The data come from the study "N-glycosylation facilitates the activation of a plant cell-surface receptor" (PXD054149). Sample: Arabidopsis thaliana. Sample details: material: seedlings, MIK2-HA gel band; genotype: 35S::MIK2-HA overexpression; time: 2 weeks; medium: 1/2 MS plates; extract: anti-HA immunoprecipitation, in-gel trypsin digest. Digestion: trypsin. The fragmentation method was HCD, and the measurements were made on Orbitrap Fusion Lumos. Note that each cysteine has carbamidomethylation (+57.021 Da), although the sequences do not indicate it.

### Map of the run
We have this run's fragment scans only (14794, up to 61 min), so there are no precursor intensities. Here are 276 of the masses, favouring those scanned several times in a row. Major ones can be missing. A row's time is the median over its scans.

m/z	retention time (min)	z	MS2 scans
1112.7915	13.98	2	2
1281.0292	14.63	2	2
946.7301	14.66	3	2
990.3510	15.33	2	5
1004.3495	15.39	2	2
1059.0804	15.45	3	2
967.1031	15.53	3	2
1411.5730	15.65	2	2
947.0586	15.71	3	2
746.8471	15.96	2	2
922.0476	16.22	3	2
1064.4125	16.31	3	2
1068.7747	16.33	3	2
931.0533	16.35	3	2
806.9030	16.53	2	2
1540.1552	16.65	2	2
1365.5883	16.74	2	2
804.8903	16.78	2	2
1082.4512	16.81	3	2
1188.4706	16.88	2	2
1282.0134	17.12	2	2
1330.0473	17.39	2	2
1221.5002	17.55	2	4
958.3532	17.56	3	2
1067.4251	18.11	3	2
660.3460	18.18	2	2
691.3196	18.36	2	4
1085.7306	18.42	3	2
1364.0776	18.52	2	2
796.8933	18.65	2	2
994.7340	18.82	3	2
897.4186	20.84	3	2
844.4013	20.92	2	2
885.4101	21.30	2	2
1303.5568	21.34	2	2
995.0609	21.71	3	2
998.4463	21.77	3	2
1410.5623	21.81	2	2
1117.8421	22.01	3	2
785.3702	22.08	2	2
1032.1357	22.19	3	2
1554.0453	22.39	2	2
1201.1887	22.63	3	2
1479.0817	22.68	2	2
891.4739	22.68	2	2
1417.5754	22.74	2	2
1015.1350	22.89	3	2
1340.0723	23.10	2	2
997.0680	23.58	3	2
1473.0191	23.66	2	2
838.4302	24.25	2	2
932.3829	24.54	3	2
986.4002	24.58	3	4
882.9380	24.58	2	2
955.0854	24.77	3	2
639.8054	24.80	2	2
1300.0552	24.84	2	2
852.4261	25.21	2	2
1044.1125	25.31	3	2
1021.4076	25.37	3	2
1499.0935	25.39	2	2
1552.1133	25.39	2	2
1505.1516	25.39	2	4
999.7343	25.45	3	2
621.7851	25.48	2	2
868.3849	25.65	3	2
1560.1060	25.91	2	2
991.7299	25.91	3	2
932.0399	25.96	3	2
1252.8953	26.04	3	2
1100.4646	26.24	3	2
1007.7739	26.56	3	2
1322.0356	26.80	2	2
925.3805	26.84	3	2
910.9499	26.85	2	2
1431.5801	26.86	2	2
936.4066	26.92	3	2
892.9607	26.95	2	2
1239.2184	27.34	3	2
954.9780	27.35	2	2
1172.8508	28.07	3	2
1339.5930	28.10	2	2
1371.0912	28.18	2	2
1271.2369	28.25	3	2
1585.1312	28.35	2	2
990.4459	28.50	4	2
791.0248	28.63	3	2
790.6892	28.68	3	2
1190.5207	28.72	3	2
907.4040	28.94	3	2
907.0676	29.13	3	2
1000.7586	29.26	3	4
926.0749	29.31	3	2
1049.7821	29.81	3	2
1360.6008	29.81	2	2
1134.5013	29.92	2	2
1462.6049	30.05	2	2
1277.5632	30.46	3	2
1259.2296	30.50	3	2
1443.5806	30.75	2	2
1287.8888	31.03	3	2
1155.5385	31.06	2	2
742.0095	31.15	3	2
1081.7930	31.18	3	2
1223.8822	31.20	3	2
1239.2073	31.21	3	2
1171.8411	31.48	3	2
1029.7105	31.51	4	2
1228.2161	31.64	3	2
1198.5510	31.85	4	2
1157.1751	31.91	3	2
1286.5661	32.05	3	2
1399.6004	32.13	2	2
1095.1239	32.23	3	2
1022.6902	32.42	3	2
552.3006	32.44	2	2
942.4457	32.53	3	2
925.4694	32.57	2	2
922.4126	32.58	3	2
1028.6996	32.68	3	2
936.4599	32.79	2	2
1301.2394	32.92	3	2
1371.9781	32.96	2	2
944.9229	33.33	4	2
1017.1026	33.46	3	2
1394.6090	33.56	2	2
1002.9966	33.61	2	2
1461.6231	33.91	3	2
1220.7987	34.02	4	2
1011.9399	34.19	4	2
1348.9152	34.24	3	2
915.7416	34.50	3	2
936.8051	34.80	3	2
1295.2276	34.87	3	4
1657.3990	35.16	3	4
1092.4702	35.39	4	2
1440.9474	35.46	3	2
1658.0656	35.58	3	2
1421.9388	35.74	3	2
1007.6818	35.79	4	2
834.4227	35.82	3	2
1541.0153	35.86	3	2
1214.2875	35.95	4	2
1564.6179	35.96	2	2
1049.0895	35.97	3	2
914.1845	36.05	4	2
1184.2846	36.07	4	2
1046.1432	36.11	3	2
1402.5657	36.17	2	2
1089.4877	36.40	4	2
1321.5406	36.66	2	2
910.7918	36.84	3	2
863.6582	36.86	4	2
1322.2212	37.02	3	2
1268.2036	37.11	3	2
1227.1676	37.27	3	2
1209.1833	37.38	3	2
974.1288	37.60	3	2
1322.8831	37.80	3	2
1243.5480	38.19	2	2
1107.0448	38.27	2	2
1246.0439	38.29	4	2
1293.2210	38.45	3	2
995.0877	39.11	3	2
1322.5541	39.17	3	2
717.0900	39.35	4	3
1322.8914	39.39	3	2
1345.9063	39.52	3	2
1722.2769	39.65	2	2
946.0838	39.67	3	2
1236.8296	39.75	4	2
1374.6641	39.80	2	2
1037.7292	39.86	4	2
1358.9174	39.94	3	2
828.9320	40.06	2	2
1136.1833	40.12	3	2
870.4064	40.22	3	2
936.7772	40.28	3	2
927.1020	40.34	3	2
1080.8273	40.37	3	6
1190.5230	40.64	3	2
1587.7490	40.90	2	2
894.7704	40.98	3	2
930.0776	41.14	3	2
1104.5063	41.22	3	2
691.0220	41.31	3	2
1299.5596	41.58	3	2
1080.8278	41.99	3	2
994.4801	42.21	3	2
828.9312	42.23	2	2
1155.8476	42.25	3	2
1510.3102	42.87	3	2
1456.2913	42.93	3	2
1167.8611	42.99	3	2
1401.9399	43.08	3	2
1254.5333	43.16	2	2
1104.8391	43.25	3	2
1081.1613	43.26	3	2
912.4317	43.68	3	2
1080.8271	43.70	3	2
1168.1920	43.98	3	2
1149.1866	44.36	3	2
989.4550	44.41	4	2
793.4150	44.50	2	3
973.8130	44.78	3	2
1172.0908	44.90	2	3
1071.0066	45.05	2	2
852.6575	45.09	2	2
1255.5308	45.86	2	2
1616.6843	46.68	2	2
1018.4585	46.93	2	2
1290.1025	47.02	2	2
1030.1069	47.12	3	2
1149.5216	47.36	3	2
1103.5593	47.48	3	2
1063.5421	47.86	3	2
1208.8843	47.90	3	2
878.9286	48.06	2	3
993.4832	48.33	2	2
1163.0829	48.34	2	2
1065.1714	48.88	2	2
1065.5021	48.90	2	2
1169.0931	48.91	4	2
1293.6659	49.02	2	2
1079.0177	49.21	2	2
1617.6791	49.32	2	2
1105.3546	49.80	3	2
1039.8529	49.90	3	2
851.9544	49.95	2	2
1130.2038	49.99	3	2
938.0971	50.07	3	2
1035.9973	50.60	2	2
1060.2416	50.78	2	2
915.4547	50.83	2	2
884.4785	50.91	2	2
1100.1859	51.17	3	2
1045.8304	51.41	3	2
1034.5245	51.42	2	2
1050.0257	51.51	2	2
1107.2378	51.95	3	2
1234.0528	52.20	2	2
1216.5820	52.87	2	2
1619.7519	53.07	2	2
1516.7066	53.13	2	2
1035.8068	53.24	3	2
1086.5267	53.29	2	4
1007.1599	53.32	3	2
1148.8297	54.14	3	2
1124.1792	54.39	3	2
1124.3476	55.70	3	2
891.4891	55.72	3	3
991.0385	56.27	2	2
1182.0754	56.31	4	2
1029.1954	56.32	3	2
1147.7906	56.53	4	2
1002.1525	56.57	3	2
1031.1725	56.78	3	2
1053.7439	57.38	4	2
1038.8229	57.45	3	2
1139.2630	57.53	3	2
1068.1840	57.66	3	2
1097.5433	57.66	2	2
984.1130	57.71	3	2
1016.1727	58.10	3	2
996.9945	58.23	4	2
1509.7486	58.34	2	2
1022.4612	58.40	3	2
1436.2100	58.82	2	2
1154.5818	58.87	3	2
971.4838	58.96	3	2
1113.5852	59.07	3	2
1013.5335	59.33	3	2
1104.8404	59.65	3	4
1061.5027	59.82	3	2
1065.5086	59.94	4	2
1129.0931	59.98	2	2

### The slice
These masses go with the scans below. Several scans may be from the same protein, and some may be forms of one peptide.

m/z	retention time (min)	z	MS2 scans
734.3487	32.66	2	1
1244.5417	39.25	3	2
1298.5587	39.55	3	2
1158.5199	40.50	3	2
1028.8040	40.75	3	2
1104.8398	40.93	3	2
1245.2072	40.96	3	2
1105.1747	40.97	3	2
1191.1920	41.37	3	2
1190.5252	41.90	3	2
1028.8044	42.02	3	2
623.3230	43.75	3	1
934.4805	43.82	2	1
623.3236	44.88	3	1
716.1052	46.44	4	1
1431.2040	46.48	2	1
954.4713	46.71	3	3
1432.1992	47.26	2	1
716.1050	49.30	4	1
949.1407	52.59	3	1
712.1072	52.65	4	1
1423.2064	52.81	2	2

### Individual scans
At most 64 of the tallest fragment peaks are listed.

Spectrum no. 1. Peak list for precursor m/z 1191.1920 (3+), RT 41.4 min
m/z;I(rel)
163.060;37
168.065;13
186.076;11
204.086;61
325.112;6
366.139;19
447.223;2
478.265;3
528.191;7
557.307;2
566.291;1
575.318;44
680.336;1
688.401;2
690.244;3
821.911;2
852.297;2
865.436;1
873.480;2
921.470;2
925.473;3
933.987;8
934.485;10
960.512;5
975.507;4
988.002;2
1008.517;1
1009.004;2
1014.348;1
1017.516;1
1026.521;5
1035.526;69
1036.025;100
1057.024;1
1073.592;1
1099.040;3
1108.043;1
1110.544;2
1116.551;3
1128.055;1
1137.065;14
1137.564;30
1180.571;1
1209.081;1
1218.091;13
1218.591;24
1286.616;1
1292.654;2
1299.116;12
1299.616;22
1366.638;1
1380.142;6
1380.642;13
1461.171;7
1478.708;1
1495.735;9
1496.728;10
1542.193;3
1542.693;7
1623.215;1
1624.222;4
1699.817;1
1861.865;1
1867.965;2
Peak identities: HexNAc-2H2O 168.065, HexNAc-H2O 186.076, HexNAc 204.086, HexHexNAc 366.139, y(4) 478.265, Hex2HexNAc 528.191, y(5)-18 557.307, b(5) 566.291, y(5) 575.318, b(6) 680.336, y(6) 688.401, y(8) 873.480, Y0(2+) 933.987, Y0(2+) isotope 934.485, y(9) 960.512, Y1(2+) 1035.526, Y1(2+) isotope 1036.025, y(10) 1073.592, Y2(2+) 1137.065, Y2(2+) isotope 1137.564, Y3(2+) 1218.091, Y3(2+) isotope 1218.591, b(12) 1292.654, Y4(2+) 1299.116, Y4(2+) isotope 1299.616, Y5(2+) 1380.142, Y5(2+) isotope 1380.642
Proposed sequence: LDLSHNN(+1702.58)LSGQIPPSFK at M+2 - 90%

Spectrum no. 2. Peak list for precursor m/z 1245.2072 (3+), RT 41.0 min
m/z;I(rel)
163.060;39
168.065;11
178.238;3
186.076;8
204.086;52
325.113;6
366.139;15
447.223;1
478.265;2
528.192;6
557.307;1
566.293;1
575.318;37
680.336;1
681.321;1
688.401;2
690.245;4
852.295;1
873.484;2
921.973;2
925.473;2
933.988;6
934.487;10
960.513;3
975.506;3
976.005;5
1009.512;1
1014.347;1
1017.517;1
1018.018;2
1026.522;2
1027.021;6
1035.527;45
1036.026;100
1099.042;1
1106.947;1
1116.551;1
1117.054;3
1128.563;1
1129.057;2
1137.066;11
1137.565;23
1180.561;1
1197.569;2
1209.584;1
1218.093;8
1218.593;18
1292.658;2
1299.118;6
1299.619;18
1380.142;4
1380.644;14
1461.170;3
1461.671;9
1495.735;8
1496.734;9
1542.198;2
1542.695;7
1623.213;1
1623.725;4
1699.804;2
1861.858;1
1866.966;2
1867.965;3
Peak identities: HexNAc-2H2O 168.065, HexNAc-H2O 186.076, HexNAc 204.086, HexHexNAc 366.139, y(4) 478.265, Hex2HexNAc 528.192, y(5)-18 557.307, b(5) 566.293, y(5) 575.318, b(6) 680.336, y(6) 688.401, y(8) 873.484, Y0(2+) 933.988, Y0(2+) isotope 934.487, y(9) 960.513, Y1(2+) 1035.527, Y1(2+) isotope 1036.026, Y2(2+) 1137.066, Y2(2+) isotope 1137.565, Y3(2+) 1218.093, Y3(2+) isotope 1218.593, b(12) 1292.658, Y4(2+) 1299.118, Y4(2+) isotope 1299.619, Y5(2+) 1380.142, Y5(2+) isotope 1380.644, Y0 1866.966, Y0 isotope 1867.965
Proposed sequence: LDLSHNN(+1864.63)LSGQIPPSFK at M+2 - 90%

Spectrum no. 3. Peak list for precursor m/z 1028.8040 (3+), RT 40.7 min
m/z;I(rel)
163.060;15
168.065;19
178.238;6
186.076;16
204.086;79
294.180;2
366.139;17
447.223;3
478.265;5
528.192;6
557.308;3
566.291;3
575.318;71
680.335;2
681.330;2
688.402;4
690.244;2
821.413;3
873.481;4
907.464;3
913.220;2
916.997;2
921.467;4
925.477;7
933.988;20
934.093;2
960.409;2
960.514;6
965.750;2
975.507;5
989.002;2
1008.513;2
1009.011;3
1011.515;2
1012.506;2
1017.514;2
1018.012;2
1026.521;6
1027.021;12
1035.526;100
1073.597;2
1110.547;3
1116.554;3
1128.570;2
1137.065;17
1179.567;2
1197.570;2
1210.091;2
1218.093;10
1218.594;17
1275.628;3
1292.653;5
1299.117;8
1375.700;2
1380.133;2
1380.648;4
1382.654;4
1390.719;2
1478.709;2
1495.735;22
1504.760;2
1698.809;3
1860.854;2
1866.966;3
Peak identities: HexNAc-2H2O 168.065, HexNAc-H2O 186.076, HexNAc 204.086, y(2) 294.180, HexHexNAc 366.139, y(4) 478.265, Hex2HexNAc 528.192, y(5)-18 557.308, b(5) 566.291, y(5) 575.318, b(6) 680.335, y(6) 688.402, y(8) 873.481, b(8) 907.464, Y0(2+) 933.988, y(9) 960.514, Y1(2+) 1035.526, y(10) 1073.597, Y2(2+) 1137.065, b(11) 1179.567, Y3(2+) 1218.093, Y3(2+) isotope 1218.594, b(12)-17 1275.628, b(12) 1292.653, Y4(2+) 1299.117, Y5(2+) 1380.133, Y0 1866.966
Proposed sequence: LDLSHNN(+1216.42)LSGQIPPSFK at M+1 - 90%

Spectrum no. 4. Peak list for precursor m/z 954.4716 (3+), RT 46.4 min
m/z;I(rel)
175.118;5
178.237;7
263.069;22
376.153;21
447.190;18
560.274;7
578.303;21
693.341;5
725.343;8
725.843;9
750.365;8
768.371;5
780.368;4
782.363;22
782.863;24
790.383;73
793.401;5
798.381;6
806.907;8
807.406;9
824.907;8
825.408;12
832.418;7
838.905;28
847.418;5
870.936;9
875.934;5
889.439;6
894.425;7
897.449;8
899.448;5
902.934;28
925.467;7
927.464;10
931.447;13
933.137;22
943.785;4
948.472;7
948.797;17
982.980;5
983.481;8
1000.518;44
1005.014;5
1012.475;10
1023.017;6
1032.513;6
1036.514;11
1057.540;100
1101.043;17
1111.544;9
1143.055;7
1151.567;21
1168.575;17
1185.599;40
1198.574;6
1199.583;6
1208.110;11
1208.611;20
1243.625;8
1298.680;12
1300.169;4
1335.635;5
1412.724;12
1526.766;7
Peak identities: y(1) 175.118, b(2) 263.069, b(3) 376.153, b(4) 447.190, b(5) 560.274, y(5) 578.303, b(13)(2+) 725.343, b(13)(2+) isotope 725.843, b(7)-18 780.368, b(14)(2+) 782.363, b(14)(2+) isotope 782.863, y(7) 790.383, b(7) 798.381, y(15)(2+) 832.418, b(15)(2+) 838.905, y(16)(2+) 875.934, b(16)-17(2+) 894.425, b(8) 897.449, b(16)(2+) 902.934, y(17)(2+) 925.467, b(17)(2+) 931.447, p-64(3+) 933.137, p-18(3+) 948.472, p-17(3+) 948.797, y(18)(2+) 982.980, y(18)(2+) isotope 983.481, y(9) 1000.518, b(9) 1012.475, y(19)(2+) 1032.513, b(19)(2+) 1036.514, y(10) 1057.540, y(20)(2+) 1101.043, b(10) 1111.544, y(21)-17(2+) 1143.055, y(21)(2+) 1151.567, y(11)-17 1168.575, y(11) 1185.599, b(11) 1198.574, b(22)(2+) 1199.583, y(22)(2+) 1208.110, y(22)(2+) isotope 1208.611, y(23)(2+) 1243.625, y(12) 1298.680, y(24)(2+) 1300.169, b(12) 1335.635, y(13) 1412.724, y(14) 1526.766
Proposed sequence: DM(+15.99)LALTHVDVSHNNLQGPIPDNAAFR - 99%

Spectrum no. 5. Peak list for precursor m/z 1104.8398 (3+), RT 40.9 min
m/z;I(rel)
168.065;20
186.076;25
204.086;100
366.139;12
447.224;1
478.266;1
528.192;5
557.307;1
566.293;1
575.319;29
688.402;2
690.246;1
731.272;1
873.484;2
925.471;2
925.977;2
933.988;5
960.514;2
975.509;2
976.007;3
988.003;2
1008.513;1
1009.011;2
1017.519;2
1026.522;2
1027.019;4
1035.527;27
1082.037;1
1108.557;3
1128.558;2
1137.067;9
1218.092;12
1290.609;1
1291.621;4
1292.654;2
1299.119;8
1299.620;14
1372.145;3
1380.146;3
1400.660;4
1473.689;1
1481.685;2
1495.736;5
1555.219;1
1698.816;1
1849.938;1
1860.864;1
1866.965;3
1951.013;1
Peak identities: HexNAc-2H2O 168.065, HexNAc-H2O 186.076, HexNAc 204.086, HexHexNAc 366.139, y(4) 478.266, Hex2HexNAc 528.192, y(5)-18 557.307, b(5) 566.293, y(5) 575.319, y(6) 688.402, y(8) 873.484, Y0(2+) 933.988, y(9) 960.514, Y1(2+) 1035.527, Y1+Fuc(2+) 1108.557, Y2(2+) 1137.067, Y3(2+) 1218.092, b(12) 1292.654, Y4(2+) 1299.119, Y4(2+) isotope 1299.620, Y5(2+) 1380.146, Y0 1866.965
Proposed sequence: LDLSHNN(+1444.53)LSGQIPPSFK at M+1 - 90%

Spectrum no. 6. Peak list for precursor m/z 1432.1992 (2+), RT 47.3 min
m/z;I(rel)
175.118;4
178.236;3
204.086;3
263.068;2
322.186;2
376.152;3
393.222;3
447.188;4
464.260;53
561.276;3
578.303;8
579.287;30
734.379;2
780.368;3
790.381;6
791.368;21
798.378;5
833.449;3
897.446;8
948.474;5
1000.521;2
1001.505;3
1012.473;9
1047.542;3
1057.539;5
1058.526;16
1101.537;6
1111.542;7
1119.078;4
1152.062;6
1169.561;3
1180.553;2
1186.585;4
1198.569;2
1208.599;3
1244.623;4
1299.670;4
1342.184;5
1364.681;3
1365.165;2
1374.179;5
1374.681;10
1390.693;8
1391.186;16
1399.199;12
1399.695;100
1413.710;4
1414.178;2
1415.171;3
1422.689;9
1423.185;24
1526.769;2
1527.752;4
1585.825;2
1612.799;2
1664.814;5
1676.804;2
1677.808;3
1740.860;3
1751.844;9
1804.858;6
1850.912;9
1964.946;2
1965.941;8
Peak identities: y(1) 175.118, b(2) 263.068, y(2) 322.186, b(3) 376.152, y(3) 393.222, b(4) 447.188, y(4) 464.260, y(5) 579.287, b(7)-64 734.379, b(7)-18 780.368, y(7) 791.368, b(7) 798.378, b(8)-64 833.449, b(8) 897.446, b(9)-64 948.474, y(9) 1001.505, b(9) 1012.473, b(10)-64 1047.542, y(10) 1058.526, y(20)(2+) 1101.537, b(10) 1111.542, y(21)(2+) 1152.062, y(11)-17 1169.561, b(11)-18 1180.553, y(11) 1186.585, b(11) 1198.569, y(22)(2+) 1208.599, y(12) 1299.670, y(25)-64(2+) 1342.184, y(25)-18(2+) 1365.165, y(25)(2+) 1374.179, y(25)(2+) isotope 1374.681, p-64(2+) 1399.695, y(13) 1413.710, p-18(2+) 1422.689, p-17(2+) 1423.185, y(14) 1527.752, b(15)-64 1612.799, y(15) 1664.814, b(15) 1676.804, b(15) isotope 1677.808, b(16)-64 1740.860, y(16) 1751.844, b(16) 1804.858, y(17) 1850.912, y(18) 1965.941
Proposed sequence: DM(+15.99)LALTHVDVSHNNLQGPIPDN(+0.98)AAFR at M+1 - 90%

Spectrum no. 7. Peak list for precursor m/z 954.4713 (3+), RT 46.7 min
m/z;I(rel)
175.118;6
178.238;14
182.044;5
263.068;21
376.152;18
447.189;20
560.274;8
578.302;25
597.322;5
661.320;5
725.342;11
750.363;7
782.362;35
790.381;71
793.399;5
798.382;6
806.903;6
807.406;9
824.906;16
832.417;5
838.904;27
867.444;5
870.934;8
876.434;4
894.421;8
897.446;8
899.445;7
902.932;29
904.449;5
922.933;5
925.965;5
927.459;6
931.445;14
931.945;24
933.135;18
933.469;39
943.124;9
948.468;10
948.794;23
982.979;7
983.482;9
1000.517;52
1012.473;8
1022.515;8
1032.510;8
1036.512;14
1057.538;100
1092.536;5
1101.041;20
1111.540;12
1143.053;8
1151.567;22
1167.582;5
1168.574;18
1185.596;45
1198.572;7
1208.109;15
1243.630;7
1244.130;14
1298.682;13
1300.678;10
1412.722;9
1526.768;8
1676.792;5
Same precursor as scan 4 and at about the same time. Shared peaks include scan 4's y(14), y(15)(2+), y(18)(2+), y(19)(2+), y(20)(2+), y(21)(2+), y(22)(2+) and y(23)(2+).
Peak identities: y(1) 175.118, b(2) 263.068, b(3) 376.152, b(4) 447.189, b(5) 560.274, y(5) 578.302, b(6)-64 597.322, b(6) 661.320, b(13)(2+) 725.342, b(14)(2+) 782.362, y(7) 790.381, b(7) 798.382, y(15)(2+) 832.417, b(15)(2+) 838.904, b(16)-17(2+) 894.421, b(8) 897.446, b(16)(2+) 902.932, b(17)-17(2+) 922.933, b(17)(2+) 931.445, b(17)(2+) isotope 931.945, p-64(3+) 933.135, p-64(3+) isotope 933.469, p-18(3+) 948.468, p-17(3+) 948.794, y(18)(2+) 982.979, y(9)-17 983.482, y(9) 1000.517, b(9) 1012.473, y(19)(2+) 1032.510, b(19)(2+) 1036.512, y(10) 1057.538, y(20)-17(2+) 1092.536, y(20)(2+) 1101.041, b(10) 1111.540, y(21)-17(2+) 1143.053, y(21)(2+) 1151.567, y(11)-18 1167.582, y(11)-17 1168.574, y(11) 1185.596, b(11) 1198.572, y(22)(2+) 1208.109, y(23)(2+) 1243.630, y(23)(2+) isotope 1244.130, y(12) 1298.682, y(13) 1412.722, y(14) 1526.768, b(15) 1676.792
Proposed sequence: DM(+15.99)LALTHVDVSHNNLQGPIPDNAAFR - 99%

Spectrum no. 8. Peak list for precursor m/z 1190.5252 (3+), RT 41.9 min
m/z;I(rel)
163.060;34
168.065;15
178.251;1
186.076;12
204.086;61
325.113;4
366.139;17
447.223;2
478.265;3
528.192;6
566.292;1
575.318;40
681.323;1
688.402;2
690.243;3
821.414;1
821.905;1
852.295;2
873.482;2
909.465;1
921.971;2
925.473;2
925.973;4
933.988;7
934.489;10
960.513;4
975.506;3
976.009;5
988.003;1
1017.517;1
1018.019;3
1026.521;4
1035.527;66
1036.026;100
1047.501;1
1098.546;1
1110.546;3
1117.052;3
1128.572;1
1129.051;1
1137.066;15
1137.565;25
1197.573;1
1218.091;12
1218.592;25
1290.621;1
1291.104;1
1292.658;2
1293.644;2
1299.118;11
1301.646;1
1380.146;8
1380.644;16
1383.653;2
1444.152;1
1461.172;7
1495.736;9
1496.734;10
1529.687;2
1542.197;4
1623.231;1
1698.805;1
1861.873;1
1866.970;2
Peak identities: HexNAc-2H2O 168.065, HexNAc-H2O 186.076, HexNAc 204.086, HexHexNAc 366.139, y(4) 478.265, Hex2HexNAc 528.192, b(5) 566.292, y(5) 575.318, y(6) 688.402, y(8) 873.482, Y0(2+) 933.988, Y0(2+) isotope 934.489, y(9) 960.513, Y1(2+) 1035.527, Y1(2+) isotope 1036.026, Y2(2+) 1137.066, Y2(2+) isotope 1137.565, Y3(2+) 1218.091, Y3(2+) isotope 1218.592, b(12) 1292.658, Y4(2+) 1299.118, Y5(2+) 1380.146, Y5(2+) isotope 1380.644, Y0 1866.970
Proposed sequence: LDLSHNN(+1702.58)LSGQIPPSFK - 90%

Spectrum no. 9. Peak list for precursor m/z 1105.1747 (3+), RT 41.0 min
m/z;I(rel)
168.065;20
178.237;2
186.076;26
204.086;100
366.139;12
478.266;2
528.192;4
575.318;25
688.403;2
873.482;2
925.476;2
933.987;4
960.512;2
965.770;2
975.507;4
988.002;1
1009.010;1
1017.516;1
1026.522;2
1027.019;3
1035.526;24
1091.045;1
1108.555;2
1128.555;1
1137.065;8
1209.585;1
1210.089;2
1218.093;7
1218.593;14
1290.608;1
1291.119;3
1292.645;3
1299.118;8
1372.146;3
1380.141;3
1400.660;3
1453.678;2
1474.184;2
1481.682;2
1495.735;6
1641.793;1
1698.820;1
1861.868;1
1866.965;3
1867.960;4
Peak identities: HexNAc-2H2O 168.065, HexNAc-H2O 186.076, HexNAc 204.086, HexHexNAc 366.139, y(4) 478.266, Hex2HexNAc 528.192, y(5) 575.318, y(6) 688.403, y(8) 873.482, Y0(2+) 933.987, y(9) 960.512, Y1(2+) 1035.526, Y1+Fuc(2+) 1108.555, Y2(2+) 1137.065, Y2+Fuc(2+) 1210.089, Y3(2+) 1218.093, Y3(2+) isotope 1218.593, Y4(2+) 1299.118, Y5(2+) 1380.141, Y0 1866.965, Y0 isotope 1867.960
Proposed sequence: LDLSHNN(+1444.53)LSGQIPPSFK at M+2 - 90%

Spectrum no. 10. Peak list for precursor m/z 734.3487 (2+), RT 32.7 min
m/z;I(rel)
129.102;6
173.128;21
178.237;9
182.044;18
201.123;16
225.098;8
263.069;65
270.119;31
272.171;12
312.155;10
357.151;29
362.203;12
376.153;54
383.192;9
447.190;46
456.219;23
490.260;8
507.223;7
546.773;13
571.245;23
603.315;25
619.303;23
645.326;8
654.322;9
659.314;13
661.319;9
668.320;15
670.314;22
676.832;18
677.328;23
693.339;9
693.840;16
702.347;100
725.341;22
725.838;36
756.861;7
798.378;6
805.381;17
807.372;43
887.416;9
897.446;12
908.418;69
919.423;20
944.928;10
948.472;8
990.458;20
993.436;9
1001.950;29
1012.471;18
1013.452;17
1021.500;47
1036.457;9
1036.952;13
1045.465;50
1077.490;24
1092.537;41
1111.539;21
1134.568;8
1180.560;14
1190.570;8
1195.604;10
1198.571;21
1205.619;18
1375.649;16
Relative to scan 7, this peptide measures about 1393.71 Da lighter. Shared peaks include that scan's b(3), b(4), b(6), b(7), b(8), b(9), b(10) and b(11). Shifted by that mass, divided by the ion's charge: that scan's y(23)(2+) to 546.773 (y(10)(2+) here).
Peak identities: internal SH 225.098, b(2) 263.069, y(2) 270.119, b(3)-64 312.155, y(3) 357.151, b(3) 376.153, b(4)-64 383.192, b(4) 447.190, y(4) 456.219, y(10)(2+) 546.773, y(5) 571.245, y(11)(2+) 603.315, b(12)-18(2+) 659.314, b(6) 661.319, b(12)(2+) 668.320, y(6) 670.314, y(12)(2+) 676.832, y(12)(2+) isotope 677.328, p-64(2+) 702.347, p-18(2+) 725.341, p-17(2+) 725.838, b(7) 798.378, y(7) 807.372, b(8) 897.446, y(8) 908.418, b(9)-64 948.472, b(9) 1012.471, y(9) 1021.500, y(10) 1092.537, b(10) 1111.539, b(11)-64 1134.568, b(11)-18 1180.560, b(11) 1198.571, y(11) 1205.619
Proposed sequence: DM(+15.99)LALTHVDVSHN - 99%

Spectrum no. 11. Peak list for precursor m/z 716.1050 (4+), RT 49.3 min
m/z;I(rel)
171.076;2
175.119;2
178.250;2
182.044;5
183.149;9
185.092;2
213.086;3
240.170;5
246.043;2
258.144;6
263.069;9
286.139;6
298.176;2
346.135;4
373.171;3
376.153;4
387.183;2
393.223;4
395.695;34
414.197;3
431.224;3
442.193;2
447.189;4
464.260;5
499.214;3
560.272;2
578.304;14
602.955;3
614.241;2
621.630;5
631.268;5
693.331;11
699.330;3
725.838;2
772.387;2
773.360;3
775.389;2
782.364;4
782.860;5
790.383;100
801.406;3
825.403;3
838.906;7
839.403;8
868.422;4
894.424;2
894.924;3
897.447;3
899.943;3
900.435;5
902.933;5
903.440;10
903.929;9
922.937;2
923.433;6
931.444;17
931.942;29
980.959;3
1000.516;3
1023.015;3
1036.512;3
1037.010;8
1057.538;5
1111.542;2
The same neutral mass as scan 7, at another charge, but 3 min later. The peaks in common include scan 7's b(16)(2+), b(17)(2+), b(19)(2+), y(1), y(5), y(7), y(9) and y(10).
Peak identities: y(1) 175.119, internal PD-28 185.092, internal PD 213.086, b(2) 263.069, b(3) 376.153, y(7)-17(2+) 387.183, y(3) 393.223, y(7)(2+) 395.695, b(4) 447.189, y(4) 464.260, b(5) 560.272, y(5) 578.304, y(6) 693.331, y(7)-17 773.360, b(14)(2+) 782.364, b(14)(2+) isotope 782.860, y(7) 790.383, b(15)(2+) 838.906, b(15)(2+) isotope 839.403, b(16)-17(2+) 894.424, b(16)-17(2+) isotope 894.924, b(8) 897.447, b(16)(2+) 902.933, b(16)(2+) isotope 903.440, b(17)-17(2+) 922.937, b(17)(2+) 931.444, b(17)(2+) isotope 931.942, y(9) 1000.516, b(19)(2+) 1036.512, y(10) 1057.538, b(10) 1111.542
Proposed sequence: DM(+15.99)LALTHVDVSHNNLQGPIPDNAAFR - 99%

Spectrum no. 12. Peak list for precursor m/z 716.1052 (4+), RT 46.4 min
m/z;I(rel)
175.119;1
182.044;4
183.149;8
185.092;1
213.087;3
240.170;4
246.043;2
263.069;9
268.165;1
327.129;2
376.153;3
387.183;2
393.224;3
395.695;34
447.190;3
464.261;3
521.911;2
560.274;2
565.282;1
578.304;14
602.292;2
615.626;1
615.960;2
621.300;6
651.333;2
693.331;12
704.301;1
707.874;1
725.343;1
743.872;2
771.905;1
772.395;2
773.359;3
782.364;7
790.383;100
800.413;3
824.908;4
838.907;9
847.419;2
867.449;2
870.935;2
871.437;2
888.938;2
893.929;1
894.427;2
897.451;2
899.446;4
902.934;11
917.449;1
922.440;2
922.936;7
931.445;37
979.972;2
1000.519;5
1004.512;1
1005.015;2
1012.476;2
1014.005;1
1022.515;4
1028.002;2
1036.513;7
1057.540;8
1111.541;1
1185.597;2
Same neutral mass as scan 7, at another charge and at about the same time. Recurring here: that scan's b(17)(2+), b(19)(2+), y(1), y(5), y(7), y(9), y(10) and y(11).
Peak identities: y(1) 175.119, internal PD-28 185.092, internal PD 213.087, b(2) 263.069, internal GPI 268.165, internal PDN 327.129, b(3) 376.153, y(7)-17(2+) 387.183, y(3) 393.224, y(7)(2+) 395.695, b(4) 447.190, y(4) 464.261, b(14)(3+) 521.911, b(5) 560.274, y(5) 578.304, b(16)(3+) 602.292, b(17)(3+) 621.300, y(6) 693.331, b(13)(2+) 725.343, y(7)-17 773.359, b(14)(2+) 782.364, y(7) 790.383, b(15)(2+) 838.907, b(24)(3+) 847.419, b(16)-18(2+) 893.929, b(16)-17(2+) 894.427, b(8) 897.451, b(16)(2+) 902.934, b(17)-18(2+) 922.440, b(17)-17(2+) 922.936, b(17)(2+) 931.445, b(18)(2+) 979.972, y(9) 1000.519, b(9) 1012.476, b(19)-17(2+) 1028.002, b(19)(2+) 1036.513, y(10) 1057.540, b(10) 1111.541, y(11) 1185.597
Proposed sequence: DM(+15.99)LALTHVDVSHNNLQGPIPDNAAFR - 99%

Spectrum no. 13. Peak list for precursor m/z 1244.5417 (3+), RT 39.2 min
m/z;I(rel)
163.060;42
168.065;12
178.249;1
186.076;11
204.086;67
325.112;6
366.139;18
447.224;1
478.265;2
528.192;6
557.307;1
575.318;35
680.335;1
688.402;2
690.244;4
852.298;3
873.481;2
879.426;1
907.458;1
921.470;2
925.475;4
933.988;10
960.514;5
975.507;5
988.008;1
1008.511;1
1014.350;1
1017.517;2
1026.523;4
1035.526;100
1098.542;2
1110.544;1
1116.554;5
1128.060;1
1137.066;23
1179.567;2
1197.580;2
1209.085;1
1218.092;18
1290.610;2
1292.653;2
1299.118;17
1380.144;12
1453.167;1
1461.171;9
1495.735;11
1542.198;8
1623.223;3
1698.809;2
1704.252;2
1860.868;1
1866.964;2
Peak identities: HexNAc-2H2O 168.065, HexNAc-H2O 186.076, HexNAc 204.086, HexHexNAc 366.139, y(4) 478.265, Hex2HexNAc 528.192, y(5)-18 557.307, y(5) 575.318, b(6) 680.335, y(6) 688.402, y(8) 873.481, b(8) 907.458, Y0(2+) 933.988, y(9) 960.514, Y1(2+) 1035.526, Y2(2+) 1137.066, b(11) 1179.567, Y3(2+) 1218.092, b(12) 1292.653, Y4(2+) 1299.118, Y5(2+) 1380.144, Y0 1866.964
Proposed sequence: LDLSHNN(+1864.63)LSGQIPPSFK - 90%

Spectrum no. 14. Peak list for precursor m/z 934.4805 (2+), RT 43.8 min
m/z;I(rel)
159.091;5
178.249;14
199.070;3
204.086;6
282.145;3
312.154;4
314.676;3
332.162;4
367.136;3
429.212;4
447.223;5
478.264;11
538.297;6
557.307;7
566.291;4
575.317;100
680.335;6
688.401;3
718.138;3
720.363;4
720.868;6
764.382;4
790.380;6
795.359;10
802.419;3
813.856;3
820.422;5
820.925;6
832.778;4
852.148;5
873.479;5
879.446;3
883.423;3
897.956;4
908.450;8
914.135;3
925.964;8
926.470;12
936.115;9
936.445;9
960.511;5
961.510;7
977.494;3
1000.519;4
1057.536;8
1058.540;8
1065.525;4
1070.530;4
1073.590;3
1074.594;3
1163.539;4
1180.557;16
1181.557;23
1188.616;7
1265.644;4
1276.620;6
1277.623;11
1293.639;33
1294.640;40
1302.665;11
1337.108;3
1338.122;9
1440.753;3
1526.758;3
Peak identities: internal PPS 282.145, internal HNN(+0.98) 367.136, internal PPSF 429.212, y(4) 478.264, a(5) 538.297, y(5)-18 557.307, b(5) 566.291, y(5) 575.317, b(6) 680.335, y(6) 688.401, y(13)(2+) 720.363, y(13)(2+) isotope 720.868, b(7) 795.359, y(15)(2+) 820.422, y(15)(2+) isotope 820.925, y(8) 873.479, b(8) 908.450, p-17(2+) 925.964, p-17(2+) isotope 926.470, y(9) 960.511, y(10) 1073.590, y(10) isotope 1074.594, b(11) 1180.557, b(11) isotope 1181.557, y(11) 1188.616, a(12) 1265.644, b(12)-17 1276.620, b(12) 1293.639, b(12) isotope 1294.640, y(12) 1302.665, y(14) 1526.758
Proposed sequence: LDLSHNN(+0.98)LSGQIPPSFK - 99%

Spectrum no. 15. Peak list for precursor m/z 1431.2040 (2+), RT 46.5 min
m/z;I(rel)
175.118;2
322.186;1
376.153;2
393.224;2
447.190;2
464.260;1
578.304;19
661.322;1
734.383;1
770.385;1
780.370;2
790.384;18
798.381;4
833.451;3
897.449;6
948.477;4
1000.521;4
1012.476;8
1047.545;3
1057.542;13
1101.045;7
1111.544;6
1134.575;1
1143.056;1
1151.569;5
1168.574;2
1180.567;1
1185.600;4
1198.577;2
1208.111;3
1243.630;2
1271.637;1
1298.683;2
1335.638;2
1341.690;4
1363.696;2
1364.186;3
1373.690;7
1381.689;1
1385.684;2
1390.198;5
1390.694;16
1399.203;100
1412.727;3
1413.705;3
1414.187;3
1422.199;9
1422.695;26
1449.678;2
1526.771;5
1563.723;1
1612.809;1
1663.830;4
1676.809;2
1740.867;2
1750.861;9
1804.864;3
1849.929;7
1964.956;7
The same neutral mass as scan 4, at another charge and at about the same time. Shared peaks include scan 4's y(11), y(12), y(13), y(14), y(20)(2+), y(21)(2+), y(22)(2+) and y(23)(2+).
Peak identities: y(1) 175.118, y(2) 322.186, b(3) 376.153, y(3) 393.224, b(4) 447.190, y(4) 464.260, y(5) 578.304, b(6) 661.322, b(7)-64 734.383, a(7) 770.385, b(7)-18 780.370, y(7) 790.384, b(7) 798.381, b(8)-64 833.451, b(8) 897.449, b(9)-64 948.477, y(9) 1000.521, b(9) 1012.476, b(10)-64 1047.545, y(10) 1057.542, y(20)(2+) 1101.045, b(10) 1111.544, b(11)-64 1134.575, y(21)-17(2+) 1143.056, y(21)(2+) 1151.569, y(11)-17 1168.574, b(11)-18 1180.567, y(11) 1185.600, b(11) 1198.577, y(22)(2+) 1208.111, y(23)(2+) 1243.630, b(12)-64 1271.637, y(12) 1298.683, b(12) 1335.638, y(25)-64(2+) 1341.690, y(25)(2+) 1373.690, b(13)-64 1385.684, p-64(2+) 1399.203, y(13) 1412.727, p-18(2+) 1422.199, p-17(2+) 1422.695, b(13) 1449.678, y(14) 1526.771, b(14) 1563.723, b(15)-64 1612.809, y(15) 1663.830, b(15) 1676.809, b(16)-64 1740.867, y(16) 1750.861, b(16) 1804.864, y(17) 1849.929, y(18) 1964.956
Proposed sequence: DM(+15.99)LALTHVDVSHNNLQGPIPDNAAFR - 99%

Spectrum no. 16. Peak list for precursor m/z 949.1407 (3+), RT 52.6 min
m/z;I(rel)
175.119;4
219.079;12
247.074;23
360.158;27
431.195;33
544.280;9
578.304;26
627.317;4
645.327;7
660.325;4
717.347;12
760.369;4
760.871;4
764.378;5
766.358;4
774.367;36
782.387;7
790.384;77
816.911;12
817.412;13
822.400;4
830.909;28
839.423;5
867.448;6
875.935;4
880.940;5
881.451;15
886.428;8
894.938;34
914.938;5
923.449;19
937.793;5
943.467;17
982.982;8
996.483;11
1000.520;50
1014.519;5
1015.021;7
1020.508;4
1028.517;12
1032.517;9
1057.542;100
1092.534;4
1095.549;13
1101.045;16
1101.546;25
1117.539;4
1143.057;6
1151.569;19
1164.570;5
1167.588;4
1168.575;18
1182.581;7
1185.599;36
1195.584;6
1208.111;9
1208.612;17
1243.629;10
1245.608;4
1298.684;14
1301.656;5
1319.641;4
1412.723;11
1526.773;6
Against scan 11, this peptide measures about 15.99 Da lighter. Recurring here: that scan's y(1), y(5), y(7), y(9) and y(10). Moved by the same mass: scan 11's b(2) to 247.074, b(3) to 360.158, b(4) to 431.195, b(5) to 544.280, b(8) to 881.451.
Peak identities: y(1) 175.119, a(2) 219.079, b(2) 247.074, b(3) 360.158, b(4) 431.195, b(5) 544.280, y(5) 578.304, b(6)-18 627.317, b(6) 645.327, b(12)(2+) 660.325, b(13)(2+) 717.347, b(7)-18 764.378, b(14)(2+) 774.367, b(7) 782.387, y(7) 790.384, b(15)-17(2+) 822.400, b(15)(2+) 830.909, y(16)(2+) 875.935, b(8) 881.451, b(16)(2+) 894.938, b(17)-17(2+) 914.938, b(17)(2+) 923.449, p-17(3+) 943.467, y(18)(2+) 982.982, b(9) 996.483, y(9) 1000.520, b(19)(2+) 1028.517, y(19)(2+) 1032.517, y(10) 1057.542, y(20)-17(2+) 1092.534, b(10) 1095.549, y(20)(2+) 1101.045, y(20)(2+) isotope 1101.546, y(21)-17(2+) 1143.057, y(21)(2+) 1151.569, b(11)-18 1164.570, y(11)-18 1167.588, y(11)-17 1168.575, b(11) 1182.581, y(11) 1185.599, y(22)(2+) 1208.111, y(22)(2+) isotope 1208.612, y(23)(2+) 1243.629, y(12) 1298.684, b(12) 1319.641, y(13) 1412.723, y(14) 1526.773
Proposed sequence: DMLALTHVDVSHNNLQGPIPDNAAFR - 99%

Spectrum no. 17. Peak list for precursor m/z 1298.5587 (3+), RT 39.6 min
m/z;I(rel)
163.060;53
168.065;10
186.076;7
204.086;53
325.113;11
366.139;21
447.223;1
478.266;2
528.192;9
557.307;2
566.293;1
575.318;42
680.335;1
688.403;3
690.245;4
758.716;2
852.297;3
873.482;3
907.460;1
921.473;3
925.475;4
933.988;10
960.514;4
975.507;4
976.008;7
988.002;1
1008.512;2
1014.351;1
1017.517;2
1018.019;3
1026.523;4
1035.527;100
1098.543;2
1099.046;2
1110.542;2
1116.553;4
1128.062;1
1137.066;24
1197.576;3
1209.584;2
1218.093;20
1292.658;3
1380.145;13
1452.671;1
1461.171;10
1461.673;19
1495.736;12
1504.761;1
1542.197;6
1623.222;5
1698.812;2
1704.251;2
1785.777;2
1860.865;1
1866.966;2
Peak identities: HexNAc-2H2O 168.065, HexNAc-H2O 186.076, HexNAc 204.086, HexHexNAc 366.139, y(4) 478.266, Hex2HexNAc 528.192, y(5)-18 557.307, b(5) 566.293, y(5) 575.318, b(6) 680.335, y(6) 688.403, y(8) 873.482, b(8) 907.460, Y0(2+) 933.988, y(9) 960.514, Y1(2+) 1035.527, Y2(2+) 1137.066, Y3(2+) 1218.093, b(12) 1292.658, Y5(2+) 1380.145, Y0 1866.966
Proposed sequence: LDLSHNN(+2026.69)LSGQIPPSFK - 90%

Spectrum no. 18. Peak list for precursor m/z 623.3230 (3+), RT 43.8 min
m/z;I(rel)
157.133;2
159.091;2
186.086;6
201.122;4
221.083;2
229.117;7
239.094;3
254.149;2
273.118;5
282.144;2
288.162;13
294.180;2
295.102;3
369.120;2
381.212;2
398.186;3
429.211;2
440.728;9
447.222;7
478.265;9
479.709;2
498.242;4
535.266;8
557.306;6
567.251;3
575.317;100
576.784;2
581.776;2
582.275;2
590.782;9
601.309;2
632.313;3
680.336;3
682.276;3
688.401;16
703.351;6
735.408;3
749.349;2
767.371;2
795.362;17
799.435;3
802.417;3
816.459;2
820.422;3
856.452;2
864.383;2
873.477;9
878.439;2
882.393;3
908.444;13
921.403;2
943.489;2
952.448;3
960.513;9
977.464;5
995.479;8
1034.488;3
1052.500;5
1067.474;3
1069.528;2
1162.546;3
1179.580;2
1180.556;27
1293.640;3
The same neutral mass as scan 14, in a different charge state and at about the same time. Shared peaks include that scan's b(11), b(12), y(4), y(5), y(6), y(8), y(9) and y(15)(2+).
Peak identities: internal GQ 186.086, a(2) 201.122, b(2) 229.117, internal SGQ 273.118, internal PPS 282.144, y(5)(2+) 288.162, y(2) 294.180, y(3) 381.212, b(7)(2+) 398.186, internal PPSF 429.211, y(4) 478.265, b(9)(2+) 498.242, y(5)-18 557.306, y(5) 575.317, b(11)-18(2+) 581.776, b(11)-18(2+) isotope 582.275, b(11)(2+) 590.782, b(6) 680.336, y(6) 688.401, a(7) 767.371, b(7) 795.362, y(7)-17 799.435, y(7) 816.459, y(15)(2+) 820.422, y(8)-17 856.452, y(8) 873.477, b(8) 908.444, y(9)-17 943.489, y(9) 960.513, b(9)-18 977.464, b(9) 995.479, b(10)-18 1034.488, b(10) 1052.500, b(11)-18 1162.546, b(11) 1180.556, b(12) 1293.640
Proposed sequence: LDLSHNN(+0.98)LSGQIPPSFK - 90%; else LDLSHN(+0.98)NLSGQIPPSFK - 5%

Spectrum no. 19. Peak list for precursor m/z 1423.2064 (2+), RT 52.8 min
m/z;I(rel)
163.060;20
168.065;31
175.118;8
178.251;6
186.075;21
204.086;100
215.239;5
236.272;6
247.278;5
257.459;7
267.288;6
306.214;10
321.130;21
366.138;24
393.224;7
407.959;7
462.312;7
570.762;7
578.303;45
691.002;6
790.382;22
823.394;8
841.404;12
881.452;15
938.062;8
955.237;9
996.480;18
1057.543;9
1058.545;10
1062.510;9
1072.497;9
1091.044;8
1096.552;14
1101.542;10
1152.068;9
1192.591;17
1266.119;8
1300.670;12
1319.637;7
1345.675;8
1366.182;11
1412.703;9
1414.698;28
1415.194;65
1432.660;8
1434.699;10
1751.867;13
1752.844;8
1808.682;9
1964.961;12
The same neutral mass as scan 16, in a different charge state and at about the same time. The peaks in common include scan 16's b(8), b(9), b(12), y(1), y(5), y(7) and y(10).
Peak identities: y(1) 175.118, y(3) 393.224, y(5) 578.303, y(7) 790.382, b(8) 881.452, b(9) 996.480, y(10) 1057.543, y(10) isotope 1058.545, b(12) 1319.637, p-17(2+) 1414.698, p-17(2+) isotope 1415.194, y(18) 1964.961
Proposed sequence: DMLALTHVDVSHNNLQGPIPDNAAFR - 90%

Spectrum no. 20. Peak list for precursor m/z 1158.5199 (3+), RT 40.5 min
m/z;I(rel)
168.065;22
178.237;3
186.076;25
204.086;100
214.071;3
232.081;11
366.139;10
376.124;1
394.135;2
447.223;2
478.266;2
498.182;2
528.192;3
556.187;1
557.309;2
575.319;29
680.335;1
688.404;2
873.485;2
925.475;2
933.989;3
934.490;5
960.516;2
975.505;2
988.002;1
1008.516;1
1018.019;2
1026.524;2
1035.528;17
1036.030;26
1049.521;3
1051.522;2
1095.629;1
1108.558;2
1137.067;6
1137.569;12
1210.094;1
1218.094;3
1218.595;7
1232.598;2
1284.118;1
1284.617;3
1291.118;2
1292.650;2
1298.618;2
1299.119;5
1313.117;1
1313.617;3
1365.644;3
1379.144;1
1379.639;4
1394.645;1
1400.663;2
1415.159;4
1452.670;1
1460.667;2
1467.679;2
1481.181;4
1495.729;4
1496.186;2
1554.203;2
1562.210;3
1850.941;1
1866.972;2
Peak identities: HexNAc-2H2O 168.065, HexNAc-H2O 186.076, HexNAc 204.086, HexHexNAc 366.139, y(4) 478.266, Hex2HexNAc 528.192, y(5)-18 557.309, y(5) 575.319, b(6) 680.335, y(6) 688.404, y(8) 873.485, Y0(2+) 933.989, Y0(2+) isotope 934.490, y(9) 960.516, Y1(2+) 1035.528, Y1(2+) isotope 1036.030, b(10) 1051.522, Y1+Fuc(2+) 1108.558, Y2(2+) 1137.067, Y2(2+) isotope 1137.569, Y2+Fuc(2+) 1210.094, Y3(2+) 1218.094, Y3(2+) isotope 1218.595, b(12) 1292.650, Y4(2+) 1299.119, Y0 1866.972
Proposed sequence: LDLSHNN(+1606.59)LSGQIPPSFK - 90%

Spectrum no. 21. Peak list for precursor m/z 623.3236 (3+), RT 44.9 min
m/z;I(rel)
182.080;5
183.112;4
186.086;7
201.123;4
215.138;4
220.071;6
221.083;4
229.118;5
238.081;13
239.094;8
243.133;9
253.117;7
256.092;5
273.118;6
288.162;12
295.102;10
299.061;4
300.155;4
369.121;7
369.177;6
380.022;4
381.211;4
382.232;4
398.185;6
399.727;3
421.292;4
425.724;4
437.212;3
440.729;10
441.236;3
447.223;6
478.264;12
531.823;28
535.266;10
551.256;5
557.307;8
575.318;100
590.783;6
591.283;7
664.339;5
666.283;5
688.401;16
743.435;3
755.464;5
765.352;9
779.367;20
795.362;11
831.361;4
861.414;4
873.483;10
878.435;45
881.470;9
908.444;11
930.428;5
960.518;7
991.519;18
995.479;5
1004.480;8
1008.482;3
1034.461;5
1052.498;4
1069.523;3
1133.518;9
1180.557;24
The same precursor as scan 18. Shared peaks include that scan's b(11)(2+), y(3), y(4), y(5), y(5)(2+), y(6), y(8) and y(9).
Peak identities: internal GQ 186.086, a(2) 201.123, b(2) 229.118, internal SGQ 273.118, y(5)(2+) 288.162, y(3) 381.211, b(7)(2+) 398.185, y(7)-18(2+) 399.727, y(4) 478.264, y(5)-18 557.307, y(5) 575.318, b(11)(2+) 590.783, b(11)(2+) isotope 591.283, y(6) 688.401, b(7) 795.362, y(8) 873.483, b(8) 908.444, y(9) 960.518, b(9) 995.479, b(10) 1052.498, b(11) 1180.557
Proposed sequence: LDLSHNN(+0.98)LSGQIPPSFK - 60%; else LDLSHN(+0.98)NLSGQIPPSFK - 35%

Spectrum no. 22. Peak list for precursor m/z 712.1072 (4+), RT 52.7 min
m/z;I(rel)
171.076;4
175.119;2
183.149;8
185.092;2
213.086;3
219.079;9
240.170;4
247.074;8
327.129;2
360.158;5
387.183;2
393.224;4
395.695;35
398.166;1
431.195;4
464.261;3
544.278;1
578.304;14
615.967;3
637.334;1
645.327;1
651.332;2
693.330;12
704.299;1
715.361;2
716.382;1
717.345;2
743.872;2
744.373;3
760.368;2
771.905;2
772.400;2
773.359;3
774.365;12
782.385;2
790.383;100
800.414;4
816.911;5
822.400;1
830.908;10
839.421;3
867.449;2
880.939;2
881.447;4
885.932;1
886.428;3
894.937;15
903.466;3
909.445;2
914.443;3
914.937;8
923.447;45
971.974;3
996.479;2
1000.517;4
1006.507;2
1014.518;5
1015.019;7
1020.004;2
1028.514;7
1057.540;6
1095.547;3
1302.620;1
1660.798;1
The same neutral mass as scan 16, in a different charge state and at about the same time. Shared peaks include scan 16's b(16)(2+), b(17)(2+), b(19)(2+), y(1), y(5), y(7), y(9) and y(10).
Peak identities: y(1) 175.119, internal PD-28 185.092, internal PD 213.086, a(2) 219.079, b(2) 247.074, internal PDN 327.129, b(3) 360.158, y(7)-17(2+) 387.183, y(3) 393.224, y(7)(2+) 395.695, internal PDNA 398.166, b(4) 431.195, y(4) 464.261, b(5) 544.278, y(5) 578.304, b(17)(3+) 615.967, b(6) 645.327, y(6) 693.330, b(13)(2+) 717.345, y(7)-17 773.359, b(14)(2+) 774.365, b(7) 782.385, y(7) 790.383, b(15)-17(2+) 822.400, b(15)(2+) 830.908, b(8) 881.447, b(16)-18(2+) 885.932, b(16)-18(2+) isotope 886.428, b(16)(2+) 894.937, y(8) 903.466, b(17)-18(2+) 914.443, b(17)-17(2+) 914.937, b(17)(2+) 923.447, b(18)(2+) 971.974, b(9) 996.479, y(9) 1000.517, b(19)-17(2+) 1020.004, b(19)(2+) 1028.514, y(10) 1057.540, b(10) 1095.547, b(15) 1660.798
Proposed sequence: DMLALTHVDVSHNNLQGPIPDNAAFR - 99%

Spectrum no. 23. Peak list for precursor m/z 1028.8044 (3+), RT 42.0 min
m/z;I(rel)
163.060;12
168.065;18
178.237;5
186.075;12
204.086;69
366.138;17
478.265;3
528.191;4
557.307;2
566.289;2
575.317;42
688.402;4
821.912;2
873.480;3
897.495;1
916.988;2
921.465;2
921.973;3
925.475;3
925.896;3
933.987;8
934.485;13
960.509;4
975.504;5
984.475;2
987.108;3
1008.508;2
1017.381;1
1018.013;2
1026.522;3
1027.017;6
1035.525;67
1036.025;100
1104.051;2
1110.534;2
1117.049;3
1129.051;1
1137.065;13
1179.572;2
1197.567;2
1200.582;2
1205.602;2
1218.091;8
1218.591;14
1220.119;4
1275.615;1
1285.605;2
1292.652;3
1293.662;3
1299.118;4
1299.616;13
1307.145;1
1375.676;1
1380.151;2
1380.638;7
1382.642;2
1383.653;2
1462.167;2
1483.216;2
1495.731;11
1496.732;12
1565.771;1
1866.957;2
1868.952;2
Peak identities: HexNAc-2H2O 168.065, HexNAc-H2O 186.075, HexNAc 204.086, HexHexNAc 366.138, y(4) 478.265, Hex2HexNAc 528.191, y(5)-18 557.307, b(5) 566.289, y(5) 575.317, y(6) 688.402, y(8) 873.480, Y0(2+) 933.987, Y0(2+) isotope 934.485, y(9) 960.509, Y1(2+) 1035.525, Y1(2+) isotope 1036.025, Y2(2+) 1137.065, b(11) 1179.572, Y3(2+) 1218.091, Y3(2+) isotope 1218.591, b(12)-17 1275.615, b(12) 1292.652, b(12) isotope 1293.662, Y4(2+) 1299.118, Y4(2+) isotope 1299.616, Y5(2+) 1380.151, Y0 1866.957
Proposed sequence: LDLSHNN(+1216.42)LSGQIPPSFK at M+1 - 90%

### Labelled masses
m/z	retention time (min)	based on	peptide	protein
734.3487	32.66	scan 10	DM(+15.99)LALTHVDVSHN	MIK2
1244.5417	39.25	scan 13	LDLSHNN(+1864.63)LSGQIPPSFK	MIK2
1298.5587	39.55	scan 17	LDLSHNN(+2026.69)LSGQIPPSFK	MIK2
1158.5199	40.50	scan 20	LDLSHNN(+1606.59)LSGQIPPSFK	MIK2
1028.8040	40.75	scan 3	LDLSHNN(+1216.42)LSGQIPPSFK at M+1	MIK2
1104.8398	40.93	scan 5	LDLSHNN(+1444.53)LSGQIPPSFK at M+1	MIK2
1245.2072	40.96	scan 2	LDLSHNN(+1864.63)LSGQIPPSFK at M+2	MIK2
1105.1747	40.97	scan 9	LDLSHNN(+1444.53)LSGQIPPSFK at M+2	MIK2
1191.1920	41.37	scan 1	LDLSHNN(+1702.58)LSGQIPPSFK at M+2	MIK2
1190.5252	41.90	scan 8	LDLSHNN(+1702.58)LSGQIPPSFK	MIK2
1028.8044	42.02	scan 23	LDLSHNN(+1216.42)LSGQIPPSFK at M+1	MIK2
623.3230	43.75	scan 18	LDLSHNN(+0.98)LSGQIPPSFK (site uncertain)	MIK2
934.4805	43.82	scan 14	LDLSHNN(+0.98)LSGQIPPSFK	MIK2
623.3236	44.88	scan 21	LDLSHNN(+0.98)LSGQIPPSFK (site uncertain)	MIK2
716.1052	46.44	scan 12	DM(+15.99)LALTHVDVSHNNLQGPIPDNAAFR	MIK2
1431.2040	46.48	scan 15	DM(+15.99)LALTHVDVSHNNLQGPIPDNAAFR	MIK2
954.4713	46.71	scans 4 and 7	DM(+15.99)LALTHVDVSHNNLQGPIPDNAAFR	MIK2
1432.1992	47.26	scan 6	DM(+15.99)LALTHVDVSHNNLQGPIPDN(+0.98)AAFR at M+1	MIK2
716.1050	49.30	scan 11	DM(+15.99)LALTHVDVSHNNLQGPIPDNAAFR	MIK2
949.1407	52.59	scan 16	DMLALTHVDVSHNNLQGPIPDNAAFR	MIK2
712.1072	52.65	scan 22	DMLALTHVDVSHNNLQGPIPDNAAFR	MIK2
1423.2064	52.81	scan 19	DMLALTHVDVSHNNLQGPIPDNAAFR	MIK2

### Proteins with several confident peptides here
- Scans 1, 2, 3, 4, 5, 6, 7, 8, 9, 10, 11, 12, 13, 14, 15, 16, 17, 18, 19, 20, 21, 22 and 23: 3 peptides of MDIS1-interacting receptor like kinase 2 (MIK2, Q8VZG8). These scans cover residues 627-669 of its 1045 residues.